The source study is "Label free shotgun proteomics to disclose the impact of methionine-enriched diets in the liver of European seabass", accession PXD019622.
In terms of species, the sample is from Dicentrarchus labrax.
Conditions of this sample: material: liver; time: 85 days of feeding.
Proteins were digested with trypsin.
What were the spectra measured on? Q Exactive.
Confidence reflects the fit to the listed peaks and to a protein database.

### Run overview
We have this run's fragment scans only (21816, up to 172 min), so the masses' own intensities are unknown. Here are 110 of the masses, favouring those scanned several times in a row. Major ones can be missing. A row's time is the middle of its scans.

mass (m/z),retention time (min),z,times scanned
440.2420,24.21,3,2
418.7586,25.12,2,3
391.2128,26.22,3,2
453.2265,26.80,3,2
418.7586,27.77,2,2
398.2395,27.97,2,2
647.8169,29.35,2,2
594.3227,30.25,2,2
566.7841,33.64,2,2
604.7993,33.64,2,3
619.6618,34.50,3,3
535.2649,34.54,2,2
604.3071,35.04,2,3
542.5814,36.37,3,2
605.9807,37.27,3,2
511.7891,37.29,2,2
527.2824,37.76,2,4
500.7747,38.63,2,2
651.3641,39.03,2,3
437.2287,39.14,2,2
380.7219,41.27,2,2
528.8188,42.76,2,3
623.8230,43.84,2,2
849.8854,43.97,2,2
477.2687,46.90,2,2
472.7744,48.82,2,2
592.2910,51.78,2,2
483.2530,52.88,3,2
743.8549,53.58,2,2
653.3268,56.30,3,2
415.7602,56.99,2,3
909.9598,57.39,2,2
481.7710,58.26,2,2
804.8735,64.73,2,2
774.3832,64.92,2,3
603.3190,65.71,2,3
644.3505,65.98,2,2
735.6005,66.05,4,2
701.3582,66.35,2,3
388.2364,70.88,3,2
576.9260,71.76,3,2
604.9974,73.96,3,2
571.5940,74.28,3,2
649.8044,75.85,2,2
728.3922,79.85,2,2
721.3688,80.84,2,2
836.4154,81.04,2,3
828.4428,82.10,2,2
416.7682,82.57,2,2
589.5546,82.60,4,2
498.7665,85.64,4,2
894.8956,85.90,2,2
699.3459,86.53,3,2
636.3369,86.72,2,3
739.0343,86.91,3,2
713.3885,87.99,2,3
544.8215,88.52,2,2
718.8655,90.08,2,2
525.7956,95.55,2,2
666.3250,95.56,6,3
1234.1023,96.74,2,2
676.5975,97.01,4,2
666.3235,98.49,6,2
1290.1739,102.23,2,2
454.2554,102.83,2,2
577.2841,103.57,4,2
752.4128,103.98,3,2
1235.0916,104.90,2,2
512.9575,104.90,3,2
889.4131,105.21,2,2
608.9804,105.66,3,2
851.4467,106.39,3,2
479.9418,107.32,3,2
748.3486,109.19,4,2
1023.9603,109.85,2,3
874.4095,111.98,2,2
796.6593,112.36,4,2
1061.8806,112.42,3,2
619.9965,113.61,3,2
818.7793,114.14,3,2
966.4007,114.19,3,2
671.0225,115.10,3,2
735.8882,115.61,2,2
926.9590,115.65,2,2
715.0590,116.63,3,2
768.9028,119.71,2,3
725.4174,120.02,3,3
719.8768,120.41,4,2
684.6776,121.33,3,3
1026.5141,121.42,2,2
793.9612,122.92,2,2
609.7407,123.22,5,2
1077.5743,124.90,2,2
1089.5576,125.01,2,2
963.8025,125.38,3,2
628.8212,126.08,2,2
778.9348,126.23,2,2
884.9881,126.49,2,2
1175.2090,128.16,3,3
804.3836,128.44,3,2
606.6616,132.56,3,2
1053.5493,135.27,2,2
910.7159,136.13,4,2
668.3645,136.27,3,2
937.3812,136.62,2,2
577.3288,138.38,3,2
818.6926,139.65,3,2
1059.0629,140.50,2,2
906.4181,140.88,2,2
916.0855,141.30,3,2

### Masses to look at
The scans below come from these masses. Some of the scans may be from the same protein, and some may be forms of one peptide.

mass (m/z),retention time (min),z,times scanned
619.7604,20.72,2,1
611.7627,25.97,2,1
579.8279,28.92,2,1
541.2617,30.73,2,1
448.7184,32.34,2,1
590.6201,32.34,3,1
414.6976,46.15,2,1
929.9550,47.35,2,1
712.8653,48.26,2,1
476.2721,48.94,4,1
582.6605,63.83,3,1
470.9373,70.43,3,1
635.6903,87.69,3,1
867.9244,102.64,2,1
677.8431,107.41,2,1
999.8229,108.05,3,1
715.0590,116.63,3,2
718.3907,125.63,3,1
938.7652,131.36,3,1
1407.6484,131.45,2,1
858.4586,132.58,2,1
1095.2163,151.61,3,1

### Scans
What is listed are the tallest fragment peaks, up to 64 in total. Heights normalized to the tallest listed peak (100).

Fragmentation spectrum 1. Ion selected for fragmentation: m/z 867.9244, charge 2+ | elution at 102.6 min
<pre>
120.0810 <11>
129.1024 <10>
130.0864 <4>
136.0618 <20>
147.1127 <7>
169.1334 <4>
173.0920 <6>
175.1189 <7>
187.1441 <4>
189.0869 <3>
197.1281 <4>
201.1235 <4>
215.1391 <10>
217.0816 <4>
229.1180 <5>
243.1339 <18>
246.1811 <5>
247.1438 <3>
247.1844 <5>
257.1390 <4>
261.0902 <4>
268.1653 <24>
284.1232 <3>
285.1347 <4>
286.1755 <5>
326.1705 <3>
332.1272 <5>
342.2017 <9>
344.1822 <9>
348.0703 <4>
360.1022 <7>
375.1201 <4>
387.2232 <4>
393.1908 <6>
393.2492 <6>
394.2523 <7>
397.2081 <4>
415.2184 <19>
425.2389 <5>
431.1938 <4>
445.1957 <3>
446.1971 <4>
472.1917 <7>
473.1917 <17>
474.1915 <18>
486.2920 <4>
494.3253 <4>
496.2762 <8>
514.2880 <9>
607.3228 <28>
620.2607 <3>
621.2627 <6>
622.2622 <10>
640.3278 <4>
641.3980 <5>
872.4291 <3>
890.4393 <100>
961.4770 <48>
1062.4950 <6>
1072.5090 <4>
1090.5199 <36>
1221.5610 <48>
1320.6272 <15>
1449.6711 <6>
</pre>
Peaks accounted for:
890.44	y8
961.48	y9
1221.56	y11
1090.52	y10
607.32	y5
268.17	b3-H2O
415.22	b4
243.13	internal-LE
1320.63	y12
215.14	internal-TL
344.18	internal-TLE
514.29	b5
342.20	internal-LEV
496.28	b5-H2O
175.12	y1
393.19	y3
173.09	b2
1449.67	y13
332.13	internal-MEA
286.18	b3
229.12	internal-EV
397.21	b4-H2O
197.13	internal-TL-H2O
387.22	a4
1072.51	y10-H2O
187.14	internal-TL-CO
217.08	internal-DT
201.12	internal-LS
261.09	internal-ME
486.29	a5
431.19	internal-VMEA
872.43	y8-H2O
284.12	internal-PAD
326.17	internal-TLE-H2O
189.09	internal-DT-CO
Proposed sequence: ATLEVMEAPADTLSMR (confidence 99%)

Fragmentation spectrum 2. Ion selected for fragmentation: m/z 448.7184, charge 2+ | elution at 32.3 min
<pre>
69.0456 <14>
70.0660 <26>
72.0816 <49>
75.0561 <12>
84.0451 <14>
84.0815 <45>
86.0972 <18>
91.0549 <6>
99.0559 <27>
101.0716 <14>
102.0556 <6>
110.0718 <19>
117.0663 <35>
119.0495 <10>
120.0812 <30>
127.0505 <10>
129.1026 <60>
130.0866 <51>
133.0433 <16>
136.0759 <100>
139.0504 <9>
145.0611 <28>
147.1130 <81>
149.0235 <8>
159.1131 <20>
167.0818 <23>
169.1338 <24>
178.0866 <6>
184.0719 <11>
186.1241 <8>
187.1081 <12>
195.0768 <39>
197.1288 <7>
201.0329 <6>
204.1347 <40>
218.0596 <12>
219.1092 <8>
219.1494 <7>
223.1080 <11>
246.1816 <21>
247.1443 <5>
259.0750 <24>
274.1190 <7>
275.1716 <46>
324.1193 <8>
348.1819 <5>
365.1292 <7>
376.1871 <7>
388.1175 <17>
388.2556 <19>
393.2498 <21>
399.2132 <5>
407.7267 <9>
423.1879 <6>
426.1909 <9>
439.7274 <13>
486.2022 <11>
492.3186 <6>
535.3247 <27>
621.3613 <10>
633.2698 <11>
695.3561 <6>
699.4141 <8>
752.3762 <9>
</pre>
Peaks accounted for:
147.11	y1
129.10	y1-H2O
130.09	y1-NH3
275.17	y3
84.08	imm. K-NH3
204.13	y2
117.07	a2
120.08	imm. F
145.06	b2
535.32	y5
388.26	y4
86.10	imm. L/I
133.04	imm. C(cam)
187.11	y2-NH3
184.07	b3-H2O
127.05	b2-H2O
752.38	y7
186.12	y2-H2O
365.13	internal-GC[Carbamidomethyl]F
695.36	y6
348.18	y6^2+
Proposed sequence: GSGC[Carbamidomethyl]FLAGK (confidence 99%)

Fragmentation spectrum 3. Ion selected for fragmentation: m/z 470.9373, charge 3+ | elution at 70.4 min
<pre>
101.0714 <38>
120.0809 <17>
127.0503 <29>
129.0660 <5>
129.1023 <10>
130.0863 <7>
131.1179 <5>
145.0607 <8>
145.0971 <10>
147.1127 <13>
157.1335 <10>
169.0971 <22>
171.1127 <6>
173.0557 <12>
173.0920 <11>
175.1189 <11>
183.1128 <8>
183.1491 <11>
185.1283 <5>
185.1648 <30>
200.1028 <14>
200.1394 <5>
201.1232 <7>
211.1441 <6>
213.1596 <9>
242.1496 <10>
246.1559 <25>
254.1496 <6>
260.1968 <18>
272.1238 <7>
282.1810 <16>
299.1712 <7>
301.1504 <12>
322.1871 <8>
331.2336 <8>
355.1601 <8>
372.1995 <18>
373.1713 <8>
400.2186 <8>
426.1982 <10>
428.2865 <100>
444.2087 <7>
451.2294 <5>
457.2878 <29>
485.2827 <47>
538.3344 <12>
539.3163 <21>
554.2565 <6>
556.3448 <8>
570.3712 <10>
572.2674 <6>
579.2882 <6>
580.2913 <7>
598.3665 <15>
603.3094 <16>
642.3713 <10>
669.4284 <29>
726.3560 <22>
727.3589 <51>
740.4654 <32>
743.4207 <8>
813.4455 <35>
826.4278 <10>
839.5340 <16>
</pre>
Peaks accounted for:
428.29	y4
101.07	imm. Q
740.47	y7
669.43	y6
539.32	y5-NH3
260.20	y2
282.18	internal-PAL
839.53	y8
147.11	y1
173.06	b2
301.15	internal-TAQ
426.20	b5-H2O
129.10	y1-H2O
331.23	y3
145.06	a2
400.22	internal-VTAQ
355.16	b4-H2O
373.17	b4
556.34	y5
272.12	b3
130.09	y1-NH3
444.21	b5
299.17	internal-AQV
554.26	b6-H2O
572.27	b6
Proposed sequence: GDVTAQVALQPALK (confidence 99%)

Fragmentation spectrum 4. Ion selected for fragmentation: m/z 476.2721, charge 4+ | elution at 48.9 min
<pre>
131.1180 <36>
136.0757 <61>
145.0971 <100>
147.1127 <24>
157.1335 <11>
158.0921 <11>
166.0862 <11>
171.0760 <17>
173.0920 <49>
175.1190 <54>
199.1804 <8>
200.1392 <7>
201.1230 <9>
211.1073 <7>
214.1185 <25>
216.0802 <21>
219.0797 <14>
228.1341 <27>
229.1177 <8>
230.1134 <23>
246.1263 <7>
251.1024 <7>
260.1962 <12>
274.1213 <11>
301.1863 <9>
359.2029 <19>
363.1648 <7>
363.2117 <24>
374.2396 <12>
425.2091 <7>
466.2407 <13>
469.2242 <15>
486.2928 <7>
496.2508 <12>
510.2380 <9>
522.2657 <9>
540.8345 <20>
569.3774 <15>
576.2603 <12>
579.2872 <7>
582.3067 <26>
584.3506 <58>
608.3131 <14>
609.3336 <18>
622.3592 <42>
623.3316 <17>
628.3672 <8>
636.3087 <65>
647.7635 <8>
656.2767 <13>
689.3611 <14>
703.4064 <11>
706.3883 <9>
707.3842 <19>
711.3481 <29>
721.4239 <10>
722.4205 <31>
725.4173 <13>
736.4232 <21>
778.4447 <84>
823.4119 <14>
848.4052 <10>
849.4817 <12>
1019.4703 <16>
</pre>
Peaks accounted for:
636.31	b6
136.08	imm. Y
584.35	y11^2+
175.12	y1
214.12	internal-GGV
540.83	y10^2+
359.20	b3
569.38	y5
608.31	a6
158.09	y1-NH3
522.27	b4
579.29	b5
Proposed sequence: RTTYGGVSGNAIRPIALR (confidence 90%)

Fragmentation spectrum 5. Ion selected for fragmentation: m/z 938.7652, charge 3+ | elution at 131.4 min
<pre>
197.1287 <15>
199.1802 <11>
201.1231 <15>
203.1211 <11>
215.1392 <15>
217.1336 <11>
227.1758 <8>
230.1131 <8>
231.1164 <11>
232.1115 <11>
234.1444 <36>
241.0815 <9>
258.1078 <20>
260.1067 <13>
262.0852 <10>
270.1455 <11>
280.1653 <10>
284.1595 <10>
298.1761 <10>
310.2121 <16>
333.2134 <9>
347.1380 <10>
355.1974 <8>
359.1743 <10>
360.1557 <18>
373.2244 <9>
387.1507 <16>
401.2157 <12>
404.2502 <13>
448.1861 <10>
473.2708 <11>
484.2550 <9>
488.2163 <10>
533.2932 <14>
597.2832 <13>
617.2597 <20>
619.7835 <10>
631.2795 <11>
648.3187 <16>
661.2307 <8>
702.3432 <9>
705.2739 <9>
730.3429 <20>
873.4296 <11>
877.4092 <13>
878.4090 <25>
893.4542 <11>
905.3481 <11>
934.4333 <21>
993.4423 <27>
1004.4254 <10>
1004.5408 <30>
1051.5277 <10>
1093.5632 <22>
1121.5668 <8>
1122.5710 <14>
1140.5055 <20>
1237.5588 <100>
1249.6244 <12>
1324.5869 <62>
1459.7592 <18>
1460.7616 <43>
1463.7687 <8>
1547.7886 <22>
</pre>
Peaks accounted for:
1237.56	y11
1324.59	y12
234.14	y2
993.44	y9
878.41	y8
934.43	b8
617.26	b5
1140.51	y10
258.11	internal-QE
730.34	b6
360.16	internal-PFD
648.32	y6
387.15	internal-QEE
201.12	internal-VT
197.13	internal-PV
533.29	y5
260.11	internal-MQ
404.25	y4
877.41	b7
401.22	internal-FGPV
232.11	internal-MQ-CO
203.12	a2
231.12	b2
262.09	internal-TC[Carbamidomethyl]
280.17	internal-PVT-H2O
298.18	internal-PVT
359.17	b3
448.19	internal-TC[Carbamidomethyl]VS
488.22	b4
347.14	internal-C[Carbamidomethyl]VS
284.16	internal-VSP
705.27	internal-PFDTED
333.21	y3
355.20	internal-GPVT
230.11	internal-QE-CO
Proposed sequence: VMQEEIFGPVTC[Carbamidomethyl]VSPFDTEDEAVSK (confidence 99%)

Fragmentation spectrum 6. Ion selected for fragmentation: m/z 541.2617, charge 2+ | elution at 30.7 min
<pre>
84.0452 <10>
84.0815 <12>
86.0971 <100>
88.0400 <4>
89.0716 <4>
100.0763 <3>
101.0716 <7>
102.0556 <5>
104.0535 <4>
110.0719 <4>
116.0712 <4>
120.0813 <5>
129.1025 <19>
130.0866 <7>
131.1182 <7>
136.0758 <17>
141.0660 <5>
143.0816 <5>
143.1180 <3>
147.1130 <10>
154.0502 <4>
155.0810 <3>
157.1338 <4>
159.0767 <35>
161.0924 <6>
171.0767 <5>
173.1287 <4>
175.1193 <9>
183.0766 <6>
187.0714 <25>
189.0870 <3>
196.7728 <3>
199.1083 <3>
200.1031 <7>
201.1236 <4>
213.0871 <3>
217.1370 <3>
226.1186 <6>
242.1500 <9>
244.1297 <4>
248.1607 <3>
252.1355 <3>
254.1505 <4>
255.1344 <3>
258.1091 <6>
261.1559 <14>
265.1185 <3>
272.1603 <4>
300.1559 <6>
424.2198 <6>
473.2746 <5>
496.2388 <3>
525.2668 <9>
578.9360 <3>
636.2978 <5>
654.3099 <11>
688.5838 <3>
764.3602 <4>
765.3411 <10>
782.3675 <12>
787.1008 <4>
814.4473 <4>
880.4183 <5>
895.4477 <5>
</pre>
Peaks accounted for:
86.10	imm. L/I
159.08	a2
187.07	b2
129.10	y1-H2O
136.08	imm. Y
261.16	y2
782.37	y6
84.08	imm. K-NH3
654.31	y5
147.11	y1
84.05	imm. E-H2O
765.34	y6-NH3
242.15	internal-LQ
525.27	y4
101.07	imm. Q
130.09	y1-NH3
300.16	b3
424.22	y3
258.11	internal-QE
895.45	y7
102.06	imm. E
636.30	y5-H2O
764.36	y6-H2O
88.04	a1
272.16	a3
244.13	y2-NH3
265.12	internal-TY
Proposed sequence: DALQETYNK (confidence 99%)

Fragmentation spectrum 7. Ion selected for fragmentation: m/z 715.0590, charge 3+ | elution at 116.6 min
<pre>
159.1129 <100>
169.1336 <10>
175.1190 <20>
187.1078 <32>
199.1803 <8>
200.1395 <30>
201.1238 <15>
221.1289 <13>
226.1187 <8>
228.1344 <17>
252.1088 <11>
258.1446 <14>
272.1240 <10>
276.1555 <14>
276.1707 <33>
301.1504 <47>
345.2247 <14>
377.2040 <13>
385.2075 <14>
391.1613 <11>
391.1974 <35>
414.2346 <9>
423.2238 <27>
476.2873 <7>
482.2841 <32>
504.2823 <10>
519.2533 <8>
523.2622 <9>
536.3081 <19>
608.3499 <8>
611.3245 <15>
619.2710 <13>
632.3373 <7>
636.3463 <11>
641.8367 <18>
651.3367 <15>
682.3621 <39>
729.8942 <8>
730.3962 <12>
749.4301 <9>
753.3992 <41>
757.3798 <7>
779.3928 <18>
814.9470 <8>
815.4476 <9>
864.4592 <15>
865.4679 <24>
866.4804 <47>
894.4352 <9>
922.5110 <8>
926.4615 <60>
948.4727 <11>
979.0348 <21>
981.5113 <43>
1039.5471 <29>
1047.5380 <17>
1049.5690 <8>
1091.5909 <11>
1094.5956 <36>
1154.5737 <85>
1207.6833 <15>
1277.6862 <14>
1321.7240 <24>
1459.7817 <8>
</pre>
Peaks accounted for:
159.11	a2
301.15	b3
866.48	y8
981.51	y9
753.40	y7
682.36	y6
1094.60	y10
187.11	b2
482.28	y4
200.14	internal-NI-CO
1321.72	y12
865.47	y16^2+
979.03	y18^2+
175.12	y1
228.13	internal-NI
1207.68	y11
611.32	y5
1277.69	b12
345.22	y3
385.21	internal-IAAE
377.20	y7^2+
730.40	y13^2+ iso1
252.11	internal-HN
272.12	internal-AAE
414.23	b4
815.45	y15^2+ iso1
1049.57	b10
814.95	y15^2+
729.89	y13^2+
Proposed sequence: SVNITGLHNILDIAAEHGLR (confidence 99%)

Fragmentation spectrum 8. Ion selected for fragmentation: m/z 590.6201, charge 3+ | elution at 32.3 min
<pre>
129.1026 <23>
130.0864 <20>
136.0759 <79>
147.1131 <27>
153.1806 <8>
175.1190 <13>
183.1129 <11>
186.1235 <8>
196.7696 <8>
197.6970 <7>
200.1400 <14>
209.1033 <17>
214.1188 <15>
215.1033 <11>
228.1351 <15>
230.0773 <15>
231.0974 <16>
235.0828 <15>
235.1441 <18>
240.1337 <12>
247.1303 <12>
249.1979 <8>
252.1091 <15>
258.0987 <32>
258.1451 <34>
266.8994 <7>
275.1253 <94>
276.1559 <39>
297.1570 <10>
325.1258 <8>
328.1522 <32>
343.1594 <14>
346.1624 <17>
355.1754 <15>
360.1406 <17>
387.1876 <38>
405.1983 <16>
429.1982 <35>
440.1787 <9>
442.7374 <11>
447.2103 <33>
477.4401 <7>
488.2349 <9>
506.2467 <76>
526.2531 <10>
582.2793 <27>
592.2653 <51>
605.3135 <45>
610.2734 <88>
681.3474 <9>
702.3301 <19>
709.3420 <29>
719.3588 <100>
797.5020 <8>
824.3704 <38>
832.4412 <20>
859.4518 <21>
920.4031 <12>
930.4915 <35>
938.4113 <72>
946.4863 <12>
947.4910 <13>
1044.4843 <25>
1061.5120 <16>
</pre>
Peaks accounted for:
719.36	y6
275.13	b2
610.27	b5
136.08	imm. Y
506.25	y4
938.41	b8
592.27	b5-H2O
605.31	y5
276.16	y2
824.37	b7
387.19	y3-H2O
429.20	b4-H2O
258.15	y2-H2O
447.21	b4
328.15	b3-H2O
709.34	b6
582.28	a5
147.11	y1
1044.48	y9-NH3
129.10	y1-H2O
130.09	y1-NH3
832.44	y7
702.33	y6-NH3
209.10	internal-HA
360.14	internal-TEE
346.16	b3
231.10	internal-TE
405.20	y3
1061.51	y9
230.08	internal-N[Deamidated]N
214.12	internal-NV
228.14	internal-NL
355.18	b6^2+
343.16	internal-N[Deamidated]NL
200.14	internal-NL-CO
947.49	y8 iso1
247.13	a2
920.40	b8-H2O
946.49	y8
215.10	b4-H2O^2+
526.25	b9^2+
681.35	a6
488.23	y4-H2O
186.12	internal-NV-CO
Proposed sequence: HHATYVN[Deamidated]NLNVTEEK (confidence 98%)

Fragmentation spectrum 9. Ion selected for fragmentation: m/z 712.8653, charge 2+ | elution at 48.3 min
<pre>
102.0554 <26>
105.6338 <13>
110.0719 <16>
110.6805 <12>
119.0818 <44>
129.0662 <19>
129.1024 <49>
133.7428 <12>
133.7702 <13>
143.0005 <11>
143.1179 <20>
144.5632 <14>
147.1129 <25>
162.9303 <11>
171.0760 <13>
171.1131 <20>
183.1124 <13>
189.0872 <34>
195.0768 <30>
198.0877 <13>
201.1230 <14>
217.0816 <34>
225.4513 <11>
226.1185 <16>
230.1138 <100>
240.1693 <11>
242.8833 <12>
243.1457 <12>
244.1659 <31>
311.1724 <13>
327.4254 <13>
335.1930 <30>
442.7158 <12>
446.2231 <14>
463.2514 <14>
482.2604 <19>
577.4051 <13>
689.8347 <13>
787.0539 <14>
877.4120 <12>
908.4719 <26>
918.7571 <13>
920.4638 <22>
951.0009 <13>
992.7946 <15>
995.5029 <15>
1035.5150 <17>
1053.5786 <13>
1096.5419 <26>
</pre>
Peaks accounted for:
230.11	b2
129.10	y1-H2O
1096.54	y10
908.47	y8
147.11	y1
482.26	y4
995.50	y9
201.12	y2-NH3
446.22	y8-NH3^2+
311.17	b3-H2O
Proposed sequence: TQVTSPDTLYTAK (confidence 99%)

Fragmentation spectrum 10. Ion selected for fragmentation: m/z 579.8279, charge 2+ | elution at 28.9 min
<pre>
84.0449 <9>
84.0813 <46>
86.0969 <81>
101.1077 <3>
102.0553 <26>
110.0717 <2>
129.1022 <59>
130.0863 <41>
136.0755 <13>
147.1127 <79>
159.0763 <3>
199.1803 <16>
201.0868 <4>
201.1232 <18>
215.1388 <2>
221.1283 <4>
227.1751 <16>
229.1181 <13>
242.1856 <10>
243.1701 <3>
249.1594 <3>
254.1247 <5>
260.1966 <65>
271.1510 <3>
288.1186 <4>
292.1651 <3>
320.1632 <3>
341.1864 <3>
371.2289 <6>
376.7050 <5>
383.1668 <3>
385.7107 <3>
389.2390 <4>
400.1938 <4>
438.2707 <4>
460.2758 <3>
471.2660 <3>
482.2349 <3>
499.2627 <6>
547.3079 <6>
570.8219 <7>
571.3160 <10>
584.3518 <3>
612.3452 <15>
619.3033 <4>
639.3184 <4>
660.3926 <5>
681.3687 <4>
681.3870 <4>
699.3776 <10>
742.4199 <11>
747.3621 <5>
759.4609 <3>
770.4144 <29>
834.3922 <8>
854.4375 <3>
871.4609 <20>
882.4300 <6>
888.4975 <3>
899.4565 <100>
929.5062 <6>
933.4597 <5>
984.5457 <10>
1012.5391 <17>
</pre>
Peaks accounted for:
899.46	b8
86.10	imm. L/I
147.11	y1
260.20	y2
129.10	y1-H2O
84.08	imm. K-NH3
130.09	y1-NH3
770.41	b7
102.06	imm. E
871.46	a8
201.12	internal-LS
1012.54	b9
612.35	b5
229.12	internal-EV
742.42	a7
571.32	parent-NH3^2+
984.55	a9
699.38	b6
242.19	y2-H2O
84.04	imm. E-H2O
570.82	parent-H2O^2+
882.43	b8-NH3
547.31	y5
371.23	y3-H2O
499.26	b4
254.12	b2-NH3
660.39	y6
376.71	b7-H2O^2+
201.09	internal-AE
288.12	internal-SAE
400.19	b3
681.37	b6-H2O
389.24	y3
482.23	b4-NH3
271.15	b2
159.08	internal-SA
460.28	y4
759.46	y7
383.17	b3-NH3
341.19	b6-H2O^2+
101.11	imm. K
243.17	y2-NH3
385.71	b7^2+
888.50	y8
471.27	a4
584.35	a5
Proposed sequence: NREVLSAELK (confidence 99%)
Probable co-eluting peptide: LLVSGAGASQEK (2+, m/z 580.32): b2 227.18, y6 619.30, y8 747.36, y9 834.39, y10 933.46

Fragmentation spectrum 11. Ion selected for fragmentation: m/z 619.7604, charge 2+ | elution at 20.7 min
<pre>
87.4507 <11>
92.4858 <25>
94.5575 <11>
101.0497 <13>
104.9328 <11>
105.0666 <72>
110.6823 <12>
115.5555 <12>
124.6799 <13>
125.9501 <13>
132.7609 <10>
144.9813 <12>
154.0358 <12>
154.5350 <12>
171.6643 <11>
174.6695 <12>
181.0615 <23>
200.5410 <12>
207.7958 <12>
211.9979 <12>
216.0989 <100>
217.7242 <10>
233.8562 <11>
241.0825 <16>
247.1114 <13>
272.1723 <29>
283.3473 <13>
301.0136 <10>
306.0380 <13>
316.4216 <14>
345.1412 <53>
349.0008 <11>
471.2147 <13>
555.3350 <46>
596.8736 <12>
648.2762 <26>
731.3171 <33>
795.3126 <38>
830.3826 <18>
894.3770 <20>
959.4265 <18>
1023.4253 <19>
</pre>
Peaks accounted for:
216.10	b2
345.14	b3
795.31	y6
731.32	y6-CH4SO
272.17	y2
648.28	y5
894.38	y7
1023.43	y8
959.43	y8-CH4SO
830.38	y7-CH4SO
Proposed sequence: SQEVM[Oxidation]DM[Oxidation]NPR (confidence 99%)

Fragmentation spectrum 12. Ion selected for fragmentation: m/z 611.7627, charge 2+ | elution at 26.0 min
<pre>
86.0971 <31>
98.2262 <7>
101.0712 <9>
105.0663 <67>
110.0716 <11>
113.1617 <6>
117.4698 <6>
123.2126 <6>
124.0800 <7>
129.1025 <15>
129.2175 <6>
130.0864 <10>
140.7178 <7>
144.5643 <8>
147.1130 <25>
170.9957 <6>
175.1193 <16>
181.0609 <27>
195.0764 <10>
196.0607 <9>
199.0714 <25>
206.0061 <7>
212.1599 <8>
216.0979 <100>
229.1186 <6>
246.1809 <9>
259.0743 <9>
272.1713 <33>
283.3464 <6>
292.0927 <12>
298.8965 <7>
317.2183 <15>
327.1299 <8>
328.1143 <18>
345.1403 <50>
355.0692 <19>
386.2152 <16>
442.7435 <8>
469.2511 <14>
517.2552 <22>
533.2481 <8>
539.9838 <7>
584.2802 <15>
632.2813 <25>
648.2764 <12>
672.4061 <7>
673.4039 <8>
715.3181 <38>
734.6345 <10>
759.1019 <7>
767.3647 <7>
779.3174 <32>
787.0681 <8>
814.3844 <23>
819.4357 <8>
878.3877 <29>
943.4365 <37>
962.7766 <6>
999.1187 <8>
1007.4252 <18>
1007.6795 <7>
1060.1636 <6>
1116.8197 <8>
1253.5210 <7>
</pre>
Compared with scan 11, this peptide measures about 16.00 Da lighter. The peaks in common include scan 11's b2, b3 and y2. Moved by the same mass: scan 11's y5 to 632.28, y6 to 779.32, y7 to 878.39, y8 to 1007.43.
Peaks accounted for:
216.10	b2
345.14	b3
715.32	y6-CH4SO
943.44	y8-CH4SO
272.17	y2
779.32	y6
878.39	y7
199.07	b2-NH3
632.28	y5
814.38	y7-CH4SO
517.26	y4
328.11	b3-NH3
1007.43	y8
175.12	y1
386.22	y3
101.07	imm. Q
327.13	b3-H2O
Proposed sequence: SQEVM[Oxidation]DMNPR (confidence 90%) or SQEVMDM[Oxidation]NPR (confidence 10%)
Same sequence; the site is what is uncertain.

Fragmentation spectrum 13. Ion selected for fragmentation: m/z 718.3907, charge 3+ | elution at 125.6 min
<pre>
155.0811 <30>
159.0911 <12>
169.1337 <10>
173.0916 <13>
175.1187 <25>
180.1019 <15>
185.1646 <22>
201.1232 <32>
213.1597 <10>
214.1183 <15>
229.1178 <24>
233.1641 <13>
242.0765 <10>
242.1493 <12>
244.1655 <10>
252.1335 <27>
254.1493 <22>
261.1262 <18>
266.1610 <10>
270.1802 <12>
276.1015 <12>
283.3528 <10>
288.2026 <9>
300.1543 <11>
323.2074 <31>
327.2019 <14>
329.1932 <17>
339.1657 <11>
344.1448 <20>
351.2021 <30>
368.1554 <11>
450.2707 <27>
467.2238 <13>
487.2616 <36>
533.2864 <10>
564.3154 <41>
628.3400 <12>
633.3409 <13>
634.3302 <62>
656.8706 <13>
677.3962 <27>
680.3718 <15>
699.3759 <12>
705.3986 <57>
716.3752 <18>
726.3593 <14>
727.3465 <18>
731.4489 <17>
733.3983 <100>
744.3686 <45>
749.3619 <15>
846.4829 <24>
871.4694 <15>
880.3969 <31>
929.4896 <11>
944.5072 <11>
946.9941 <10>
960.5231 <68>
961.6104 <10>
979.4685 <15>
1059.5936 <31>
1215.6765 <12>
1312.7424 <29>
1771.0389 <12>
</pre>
Peaks accounted for:
733.40	y7
960.52	y9
634.33	y6
705.40	y14^2+
744.37	b7
564.32	internal-PPGVVN
487.26	y5
1059.59	y10
155.08	internal-PG
351.20	internal-GVPP
1312.74	y13
450.27	internal-PPGVV
252.13	internal-PPG
175.12	y1
846.48	y8
185.16	internal-IV-CO
254.15	internal-GVP
261.13	b2
716.38	y7-NH3
727.35	b7-NH3
329.19	y3
680.37	b7-CH4SO
214.12	internal-VN
726.36	b7-H2O
327.20	internal-VNI
656.87	y13^2+
276.10	internal-M[Oxidation]Q
1215.68	y12
213.16	internal-IV
Proposed sequence: LM[Oxidation]QQAGVPPGVVNIVFGTGPR (confidence 99%)

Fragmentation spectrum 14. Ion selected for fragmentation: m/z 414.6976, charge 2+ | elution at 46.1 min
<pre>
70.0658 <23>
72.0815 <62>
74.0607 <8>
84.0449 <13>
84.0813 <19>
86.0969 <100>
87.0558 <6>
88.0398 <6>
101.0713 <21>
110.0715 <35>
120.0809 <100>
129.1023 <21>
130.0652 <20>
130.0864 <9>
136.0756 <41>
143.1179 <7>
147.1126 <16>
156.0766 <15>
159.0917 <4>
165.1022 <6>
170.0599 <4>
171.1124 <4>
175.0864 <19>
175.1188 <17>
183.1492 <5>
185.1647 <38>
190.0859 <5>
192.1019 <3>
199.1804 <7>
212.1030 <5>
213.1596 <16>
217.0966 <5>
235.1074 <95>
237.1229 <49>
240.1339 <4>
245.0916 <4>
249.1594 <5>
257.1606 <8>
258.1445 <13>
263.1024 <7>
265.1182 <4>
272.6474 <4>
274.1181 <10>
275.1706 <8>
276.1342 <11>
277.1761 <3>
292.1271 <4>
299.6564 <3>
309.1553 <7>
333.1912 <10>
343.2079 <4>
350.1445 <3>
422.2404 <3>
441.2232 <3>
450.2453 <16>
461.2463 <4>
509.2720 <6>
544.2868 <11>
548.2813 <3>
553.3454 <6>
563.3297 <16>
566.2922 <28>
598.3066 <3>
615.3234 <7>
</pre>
Peaks accounted for:
120.08	imm. F
235.11	a2
566.29	y5
129.10	y1-H2O
101.07	imm. Q
84.08	imm. K-NH3
147.11	y1
84.04	imm. Q-NH3
258.14	y2-NH3
130.09	y1-NH3
257.16	y2-H2O
275.17	y2
263.10	b2
509.27	y4
88.04	a1
245.09	b2-H2O
292.13	a3
548.28	y5-H2O
422.24	y3
Proposed sequence: DFGSFQK (confidence 99%)

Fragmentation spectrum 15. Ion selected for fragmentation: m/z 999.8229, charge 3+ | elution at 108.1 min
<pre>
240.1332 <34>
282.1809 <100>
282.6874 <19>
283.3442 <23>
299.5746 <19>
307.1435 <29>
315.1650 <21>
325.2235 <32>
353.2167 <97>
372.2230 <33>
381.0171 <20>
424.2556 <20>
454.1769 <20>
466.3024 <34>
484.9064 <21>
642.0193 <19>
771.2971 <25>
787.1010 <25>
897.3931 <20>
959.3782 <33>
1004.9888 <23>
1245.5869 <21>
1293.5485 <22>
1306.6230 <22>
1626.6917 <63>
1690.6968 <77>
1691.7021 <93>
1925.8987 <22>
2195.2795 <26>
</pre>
Peaks accounted for:
282.18	b3
353.22	b4
1691.70	y14 iso1
1690.70	y14
1626.69	y14-CH4SO
466.30	b5
240.13	internal-APA
959.38	y7
325.22	a4
307.14	y2
771.30	y5
315.17	internal-NTV
454.18	y3
Proposed sequence: IAPAIATGNTVVAKPSEMTSVTSWMM[Oxidation]C[Carbamidomethyl]K (confidence 85%)

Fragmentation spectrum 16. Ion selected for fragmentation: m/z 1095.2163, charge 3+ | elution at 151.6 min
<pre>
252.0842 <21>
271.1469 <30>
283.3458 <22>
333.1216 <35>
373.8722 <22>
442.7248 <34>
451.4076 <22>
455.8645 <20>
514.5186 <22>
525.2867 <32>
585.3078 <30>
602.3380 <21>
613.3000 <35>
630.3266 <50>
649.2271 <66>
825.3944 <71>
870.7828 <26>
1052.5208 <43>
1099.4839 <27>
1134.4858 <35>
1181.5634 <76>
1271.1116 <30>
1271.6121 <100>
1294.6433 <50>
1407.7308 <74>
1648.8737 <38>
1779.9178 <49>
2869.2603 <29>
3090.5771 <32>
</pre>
Peaks accounted for:
1181.56	y10
1407.73	y12
825.39	y7
649.23	internal-PFC[Carbamidomethyl]DE
1294.64	y11
630.33	b6
1779.92	y15
1052.52	y9
1648.87	y14
613.30	b6-NH3
333.12	internal-MSN
525.29	y4
1271.11	y21^2+
Proposed sequence: ALMSNILPFC[Carbamidomethyl]DEIMQLLLENLGNENVHR (confidence 90%)

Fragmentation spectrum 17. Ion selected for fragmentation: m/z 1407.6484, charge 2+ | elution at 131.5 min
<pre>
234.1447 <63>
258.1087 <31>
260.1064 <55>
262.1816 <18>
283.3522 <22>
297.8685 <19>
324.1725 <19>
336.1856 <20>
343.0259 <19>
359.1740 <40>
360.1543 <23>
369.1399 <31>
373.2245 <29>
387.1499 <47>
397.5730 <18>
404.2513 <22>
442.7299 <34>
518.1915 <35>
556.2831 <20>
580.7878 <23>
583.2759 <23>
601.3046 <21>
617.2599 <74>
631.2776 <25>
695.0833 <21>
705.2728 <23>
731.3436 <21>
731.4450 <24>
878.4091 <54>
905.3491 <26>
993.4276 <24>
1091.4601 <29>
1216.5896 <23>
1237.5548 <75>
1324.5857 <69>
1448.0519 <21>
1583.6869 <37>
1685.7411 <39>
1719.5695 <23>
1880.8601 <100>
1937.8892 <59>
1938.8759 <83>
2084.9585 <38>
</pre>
Same neutral mass as scan 5, in a different charge state and at about the same time. Recurring here: scan 5's b3, b5, y2, y4, y8, y9, y11 and y12.
Peaks accounted for:
1880.86	y17
1237.55	y11
617.26	b5
1324.59	y12
234.14	y2
1937.89	y18
260.11	internal-MQ
878.41	y8
387.15	internal-QEE
359.17	b3
2084.96	y19
1583.69	y14
518.19	internal-MQEE
258.11	internal-QE
369.14	internal-QEE-H2O
993.43	y9
360.15	internal-PFD
705.27	internal-PFDTED
404.25	y4
Proposed sequence: VMQEEIFGPVTC[Carbamidomethyl]VSPFDTEDEAVSK (confidence 99%)

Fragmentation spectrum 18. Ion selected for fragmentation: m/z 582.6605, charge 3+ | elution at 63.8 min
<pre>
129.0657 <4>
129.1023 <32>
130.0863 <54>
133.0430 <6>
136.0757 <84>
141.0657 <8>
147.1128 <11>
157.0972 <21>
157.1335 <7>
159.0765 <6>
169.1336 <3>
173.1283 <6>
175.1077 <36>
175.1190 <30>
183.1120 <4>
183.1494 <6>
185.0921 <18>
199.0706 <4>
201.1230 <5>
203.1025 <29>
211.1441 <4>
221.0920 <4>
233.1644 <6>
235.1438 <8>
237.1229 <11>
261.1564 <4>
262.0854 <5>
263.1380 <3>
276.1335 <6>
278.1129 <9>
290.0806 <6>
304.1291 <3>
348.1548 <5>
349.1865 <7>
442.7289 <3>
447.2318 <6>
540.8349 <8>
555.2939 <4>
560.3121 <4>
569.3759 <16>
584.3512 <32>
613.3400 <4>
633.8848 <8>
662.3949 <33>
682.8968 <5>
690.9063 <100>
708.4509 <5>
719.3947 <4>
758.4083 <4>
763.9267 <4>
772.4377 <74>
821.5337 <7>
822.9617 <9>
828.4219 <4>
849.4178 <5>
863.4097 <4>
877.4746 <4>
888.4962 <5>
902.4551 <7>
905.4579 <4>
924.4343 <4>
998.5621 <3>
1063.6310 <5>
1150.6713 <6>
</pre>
Relative to scan 4, the neutral mass is about 156.10 Da lighter. Shared peaks include scan 4's y1, y5, y10^2+ and y11^2+. Shifted by that mass: scan 4's b3 to 203.10 (b2 here).
Peaks accounted for:
690.91	y14^2+
136.08	imm. Y
772.44	y15^2+
175.11	a2
662.39	y13^2+
584.35	y11^2+
129.10	internal-GV-CO
175.12	y1
203.10	b2
157.10	internal-GV
185.09	b2-H2O
569.38	y5
278.11	internal-YGG
822.96	y16^2+
540.83	y10^2+
633.88	y12^2+
821.53	y7-NH3
1150.67	y11-NH3
183.15	internal-PI-CO
348.15	b3-H2O
708.45	y6-NH3
1063.63	y10-NH3
763.93	y15-NH3^2+
221.09	internal-YG
211.14	internal-PI
Proposed sequence: TTYGGVSGNAIRPIALR (confidence 99%)

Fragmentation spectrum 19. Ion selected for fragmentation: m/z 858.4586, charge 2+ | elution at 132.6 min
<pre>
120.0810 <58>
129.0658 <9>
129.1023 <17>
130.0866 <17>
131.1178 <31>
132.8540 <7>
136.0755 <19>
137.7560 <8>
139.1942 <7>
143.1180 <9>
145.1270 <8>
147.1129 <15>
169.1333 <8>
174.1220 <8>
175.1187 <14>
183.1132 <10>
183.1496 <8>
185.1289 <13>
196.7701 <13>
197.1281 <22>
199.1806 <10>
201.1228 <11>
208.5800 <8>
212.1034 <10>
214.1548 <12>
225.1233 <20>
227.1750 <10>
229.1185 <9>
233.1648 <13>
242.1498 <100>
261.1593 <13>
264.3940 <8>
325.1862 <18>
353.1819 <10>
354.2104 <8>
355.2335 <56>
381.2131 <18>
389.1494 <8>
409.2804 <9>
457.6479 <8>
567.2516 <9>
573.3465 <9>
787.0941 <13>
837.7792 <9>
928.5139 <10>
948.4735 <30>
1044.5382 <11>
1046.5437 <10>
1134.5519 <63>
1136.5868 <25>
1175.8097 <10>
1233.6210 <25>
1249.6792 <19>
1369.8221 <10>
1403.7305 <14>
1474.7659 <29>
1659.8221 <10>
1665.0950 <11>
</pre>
Peaks accounted for:
242.15	b2
1134.55	y8
948.47	y7
1474.77	y12
1233.62	y9
225.12	b2-NH3
175.12	y1
1403.73	y11
214.15	a2
353.18	b4-NH3
573.35	y4
Proposed sequence: LQAGLVWTNC[Carbamidomethyl]WLVR (confidence 99%)

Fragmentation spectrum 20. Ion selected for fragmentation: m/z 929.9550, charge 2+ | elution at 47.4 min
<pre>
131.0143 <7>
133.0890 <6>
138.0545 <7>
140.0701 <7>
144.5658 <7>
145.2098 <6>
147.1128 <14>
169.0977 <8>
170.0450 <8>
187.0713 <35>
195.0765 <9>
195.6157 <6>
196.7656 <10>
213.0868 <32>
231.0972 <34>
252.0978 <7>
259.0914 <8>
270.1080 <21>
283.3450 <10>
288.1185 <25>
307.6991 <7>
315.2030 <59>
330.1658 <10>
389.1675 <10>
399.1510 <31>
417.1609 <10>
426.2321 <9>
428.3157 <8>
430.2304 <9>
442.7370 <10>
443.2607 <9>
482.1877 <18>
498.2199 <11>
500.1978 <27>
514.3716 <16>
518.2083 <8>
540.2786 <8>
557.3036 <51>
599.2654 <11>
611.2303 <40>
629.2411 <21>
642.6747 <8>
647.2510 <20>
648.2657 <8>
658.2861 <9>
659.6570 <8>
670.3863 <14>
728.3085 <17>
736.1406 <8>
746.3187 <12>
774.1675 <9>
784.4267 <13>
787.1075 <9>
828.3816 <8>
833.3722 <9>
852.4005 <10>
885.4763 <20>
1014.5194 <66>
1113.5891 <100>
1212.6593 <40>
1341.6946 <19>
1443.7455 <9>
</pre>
Peaks accounted for:
1113.59	y10
1014.52	y9
315.20	y3
557.30	y5
1212.66	y11
187.07	internal-GE
231.10	b2
213.09	b2-H2O
399.15	b4-H2O
500.20	b5-H2O
288.12	b3
270.11	b3-H2O
629.24	b6-H2O
885.48	y8
647.25	b6
1341.69	y12
728.31	b7-H2O
670.39	y6
147.11	y1
784.43	y7
746.32	b7
389.17	a4
330.17	internal-TEV
417.16	b4
426.23	y4-NH3
443.26	y4
518.21	b5
540.28	y5-NH3
169.10	internal-PA
Proposed sequence: ETGETEVVETNINQPAK (confidence 99%)

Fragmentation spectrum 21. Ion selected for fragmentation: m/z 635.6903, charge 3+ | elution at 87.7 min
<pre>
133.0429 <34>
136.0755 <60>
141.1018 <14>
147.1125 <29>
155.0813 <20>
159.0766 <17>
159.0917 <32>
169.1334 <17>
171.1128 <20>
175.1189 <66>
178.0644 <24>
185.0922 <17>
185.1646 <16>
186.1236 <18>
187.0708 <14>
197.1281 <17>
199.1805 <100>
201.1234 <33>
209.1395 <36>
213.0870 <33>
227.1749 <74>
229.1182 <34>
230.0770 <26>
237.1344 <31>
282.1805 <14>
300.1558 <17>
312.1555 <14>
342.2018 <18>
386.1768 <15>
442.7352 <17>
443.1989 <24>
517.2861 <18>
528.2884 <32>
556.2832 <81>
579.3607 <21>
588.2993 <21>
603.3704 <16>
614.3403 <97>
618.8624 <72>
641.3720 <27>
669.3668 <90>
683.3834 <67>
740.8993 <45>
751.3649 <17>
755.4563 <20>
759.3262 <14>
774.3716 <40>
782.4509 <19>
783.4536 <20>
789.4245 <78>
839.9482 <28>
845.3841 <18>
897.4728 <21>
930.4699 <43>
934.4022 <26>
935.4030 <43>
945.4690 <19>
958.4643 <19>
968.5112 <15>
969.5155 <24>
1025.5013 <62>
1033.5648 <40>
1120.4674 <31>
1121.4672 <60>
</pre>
Peaks accounted for:
199.18	a2
789.42	y14^2+
227.17	b2
618.86	y11^2+
683.38	y12^2+
175.12	y1
136.08	imm. Y
740.90	y13^2+
839.95	y15^2+
579.36	y5
Proposed sequence: LLTPDEPAGLYRPPLPR (confidence 90%)

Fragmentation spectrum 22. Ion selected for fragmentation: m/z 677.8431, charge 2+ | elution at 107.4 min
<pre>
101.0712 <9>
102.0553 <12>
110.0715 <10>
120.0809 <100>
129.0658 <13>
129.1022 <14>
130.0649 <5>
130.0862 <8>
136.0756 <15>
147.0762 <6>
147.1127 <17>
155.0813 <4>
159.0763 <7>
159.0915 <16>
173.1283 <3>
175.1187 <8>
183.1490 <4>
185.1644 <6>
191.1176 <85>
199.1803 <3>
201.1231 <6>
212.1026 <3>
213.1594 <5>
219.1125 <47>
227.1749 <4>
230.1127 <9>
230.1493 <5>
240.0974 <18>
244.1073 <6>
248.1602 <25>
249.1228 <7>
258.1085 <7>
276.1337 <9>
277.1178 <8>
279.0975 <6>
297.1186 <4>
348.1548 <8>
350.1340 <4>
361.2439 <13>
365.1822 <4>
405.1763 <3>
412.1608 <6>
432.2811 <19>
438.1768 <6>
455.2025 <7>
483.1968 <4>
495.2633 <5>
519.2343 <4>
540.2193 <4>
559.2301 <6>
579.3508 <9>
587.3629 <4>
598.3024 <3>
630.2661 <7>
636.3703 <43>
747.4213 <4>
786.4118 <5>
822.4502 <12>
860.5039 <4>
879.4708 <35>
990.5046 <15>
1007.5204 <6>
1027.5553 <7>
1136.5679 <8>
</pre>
Peaks accounted for:
120.08	imm. F
191.12	a2
219.11	b2
636.37	y6
879.47	y8
248.16	y2
432.28	y4
240.10	internal-EQ-H2O
147.11	y1
159.09	imm. W
990.50	y9-NH3
129.10	y1-H2O
361.24	y3
822.45	y7
102.06	imm. E
101.07	imm. Q
230.11	internal-EQ-CO
579.35	y5
276.13	internal-GFA
277.12	internal-FE
130.09	y1-NH3
1136.57	y10
348.15	b3
249.12	internal-FE-CO
258.11	internal-EQ
1007.52	y9
244.11	internal-GW
230.15	y2-H2O
495.26	y9-H2O^2+
405.18	internal-FEQ
Proposed sequence: AFEQGWGFALTK (confidence 99%)

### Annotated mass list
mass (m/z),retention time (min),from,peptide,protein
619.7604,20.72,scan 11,SQEVM[Oxidation]DM[Oxidation]NPR,Glutathione S-transferase rho (A0A8P4G7K0)
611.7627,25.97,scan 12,SQEVM[Oxidation]DMNPR (site uncertain),Glutathione S-transferase rho (A0A8P4G7K0)
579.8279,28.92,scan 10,NREVLSAELK,Glutathione S-transferase rho (A0A8P4G7K0)
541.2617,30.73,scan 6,DALQETYNK,agpat3
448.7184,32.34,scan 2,GSGC[Carbamidomethyl]FLAGK,Glutathione S-transferase rho (A0A8P4G7K0)
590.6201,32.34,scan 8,HHATYVN[Deamidated]NLNVTEEK,sod2
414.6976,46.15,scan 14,DFGSFQK,sod2
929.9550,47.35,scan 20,ETGETEVVETNINQPAK,dpydb
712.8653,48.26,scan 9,TQVTSPDTLYTAK,Afadin (A0A8P4K7A2)
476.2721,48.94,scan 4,RTTYGGVSGNAIRPIALR,dpydb
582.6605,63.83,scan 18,TTYGGVSGNAIRPIALR,dpydb
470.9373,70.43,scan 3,GDVTAQVALQPALK,sod2
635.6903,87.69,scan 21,LLTPDEPAGLYRPPLPR,Afadin (A0A8P4K7A2)
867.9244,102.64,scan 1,ATLEVMEAPADTLSMR,tdh
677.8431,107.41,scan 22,AFEQGWGFALTK,dpydb
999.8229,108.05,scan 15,IAPAIATGNTVVAKPSEMTSVTSWMM[Oxidation]C[Carbamidomethyl]K,aldh8a1
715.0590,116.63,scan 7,SVNITGLHNILDIAAEHGLR,tdh
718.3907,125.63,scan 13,LM[Oxidation]QQAGVPPGVVNIVFGTGPR,aldh8a1
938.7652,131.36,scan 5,VMQEEIFGPVTC[Carbamidomethyl]VSPFDTEDEAVSK,aldh8a1
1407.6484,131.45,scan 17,VMQEEIFGPVTC[Carbamidomethyl]VSPFDTEDEAVSK,aldh8a1
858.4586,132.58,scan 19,LQAGLVWTNC[Carbamidomethyl]WLVR,aldh8a1
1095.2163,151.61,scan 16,ALMSNILPFC[Carbamidomethyl]DEIMQLLLENLGNENVHR,Importin N-terminal domain-containing protein (A0A8C4GGJ0)

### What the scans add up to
- Scans 1 and 7: 2 peptides of L-threonine 3-dehydrogenase, mitochondrial (tdh, A0A8P4K1G0). These scans cover residues 146-165 and 275-290 of its 377 residues.
- Scans 2, 10, 11 and 12: 3 peptides of Glutathione S-transferase rho (A0A8P4G7K0). These scans cover residues 45-54, 114-123 and 132-140 of its 203 residues.
- Scans 3, 8 and 14: 3 peptides of Superoxide dismutase (sod2, A0A8C4HIM3). These scans cover residues 59-73, 81-94 and 129-135 of its 227 residues.
- Scans 4, 18, 20 and 22: 4 peptides of Dihydropyrimidine dehydrogenase [NADP(+)] (dpydb, A0A8C4DAH5). These scans cover residues 560-571, 756-773 and 895-911 of its 1025 residues.
- Scans 5, 13, 15, 17 and 19: 4 peptides of 2-aminomuconic semialdehyde dehydrogenase (aldh8a1, A0A8C4E694). These scans cover residues 164-212, 386-410 and 437-450 of its 486 residues.
- Scans 9 and 21: 2 peptides of Afadin (A0A8P4K7A2). These scans cover residues 1704-1720 and 1747-1759 of its 1968 residues.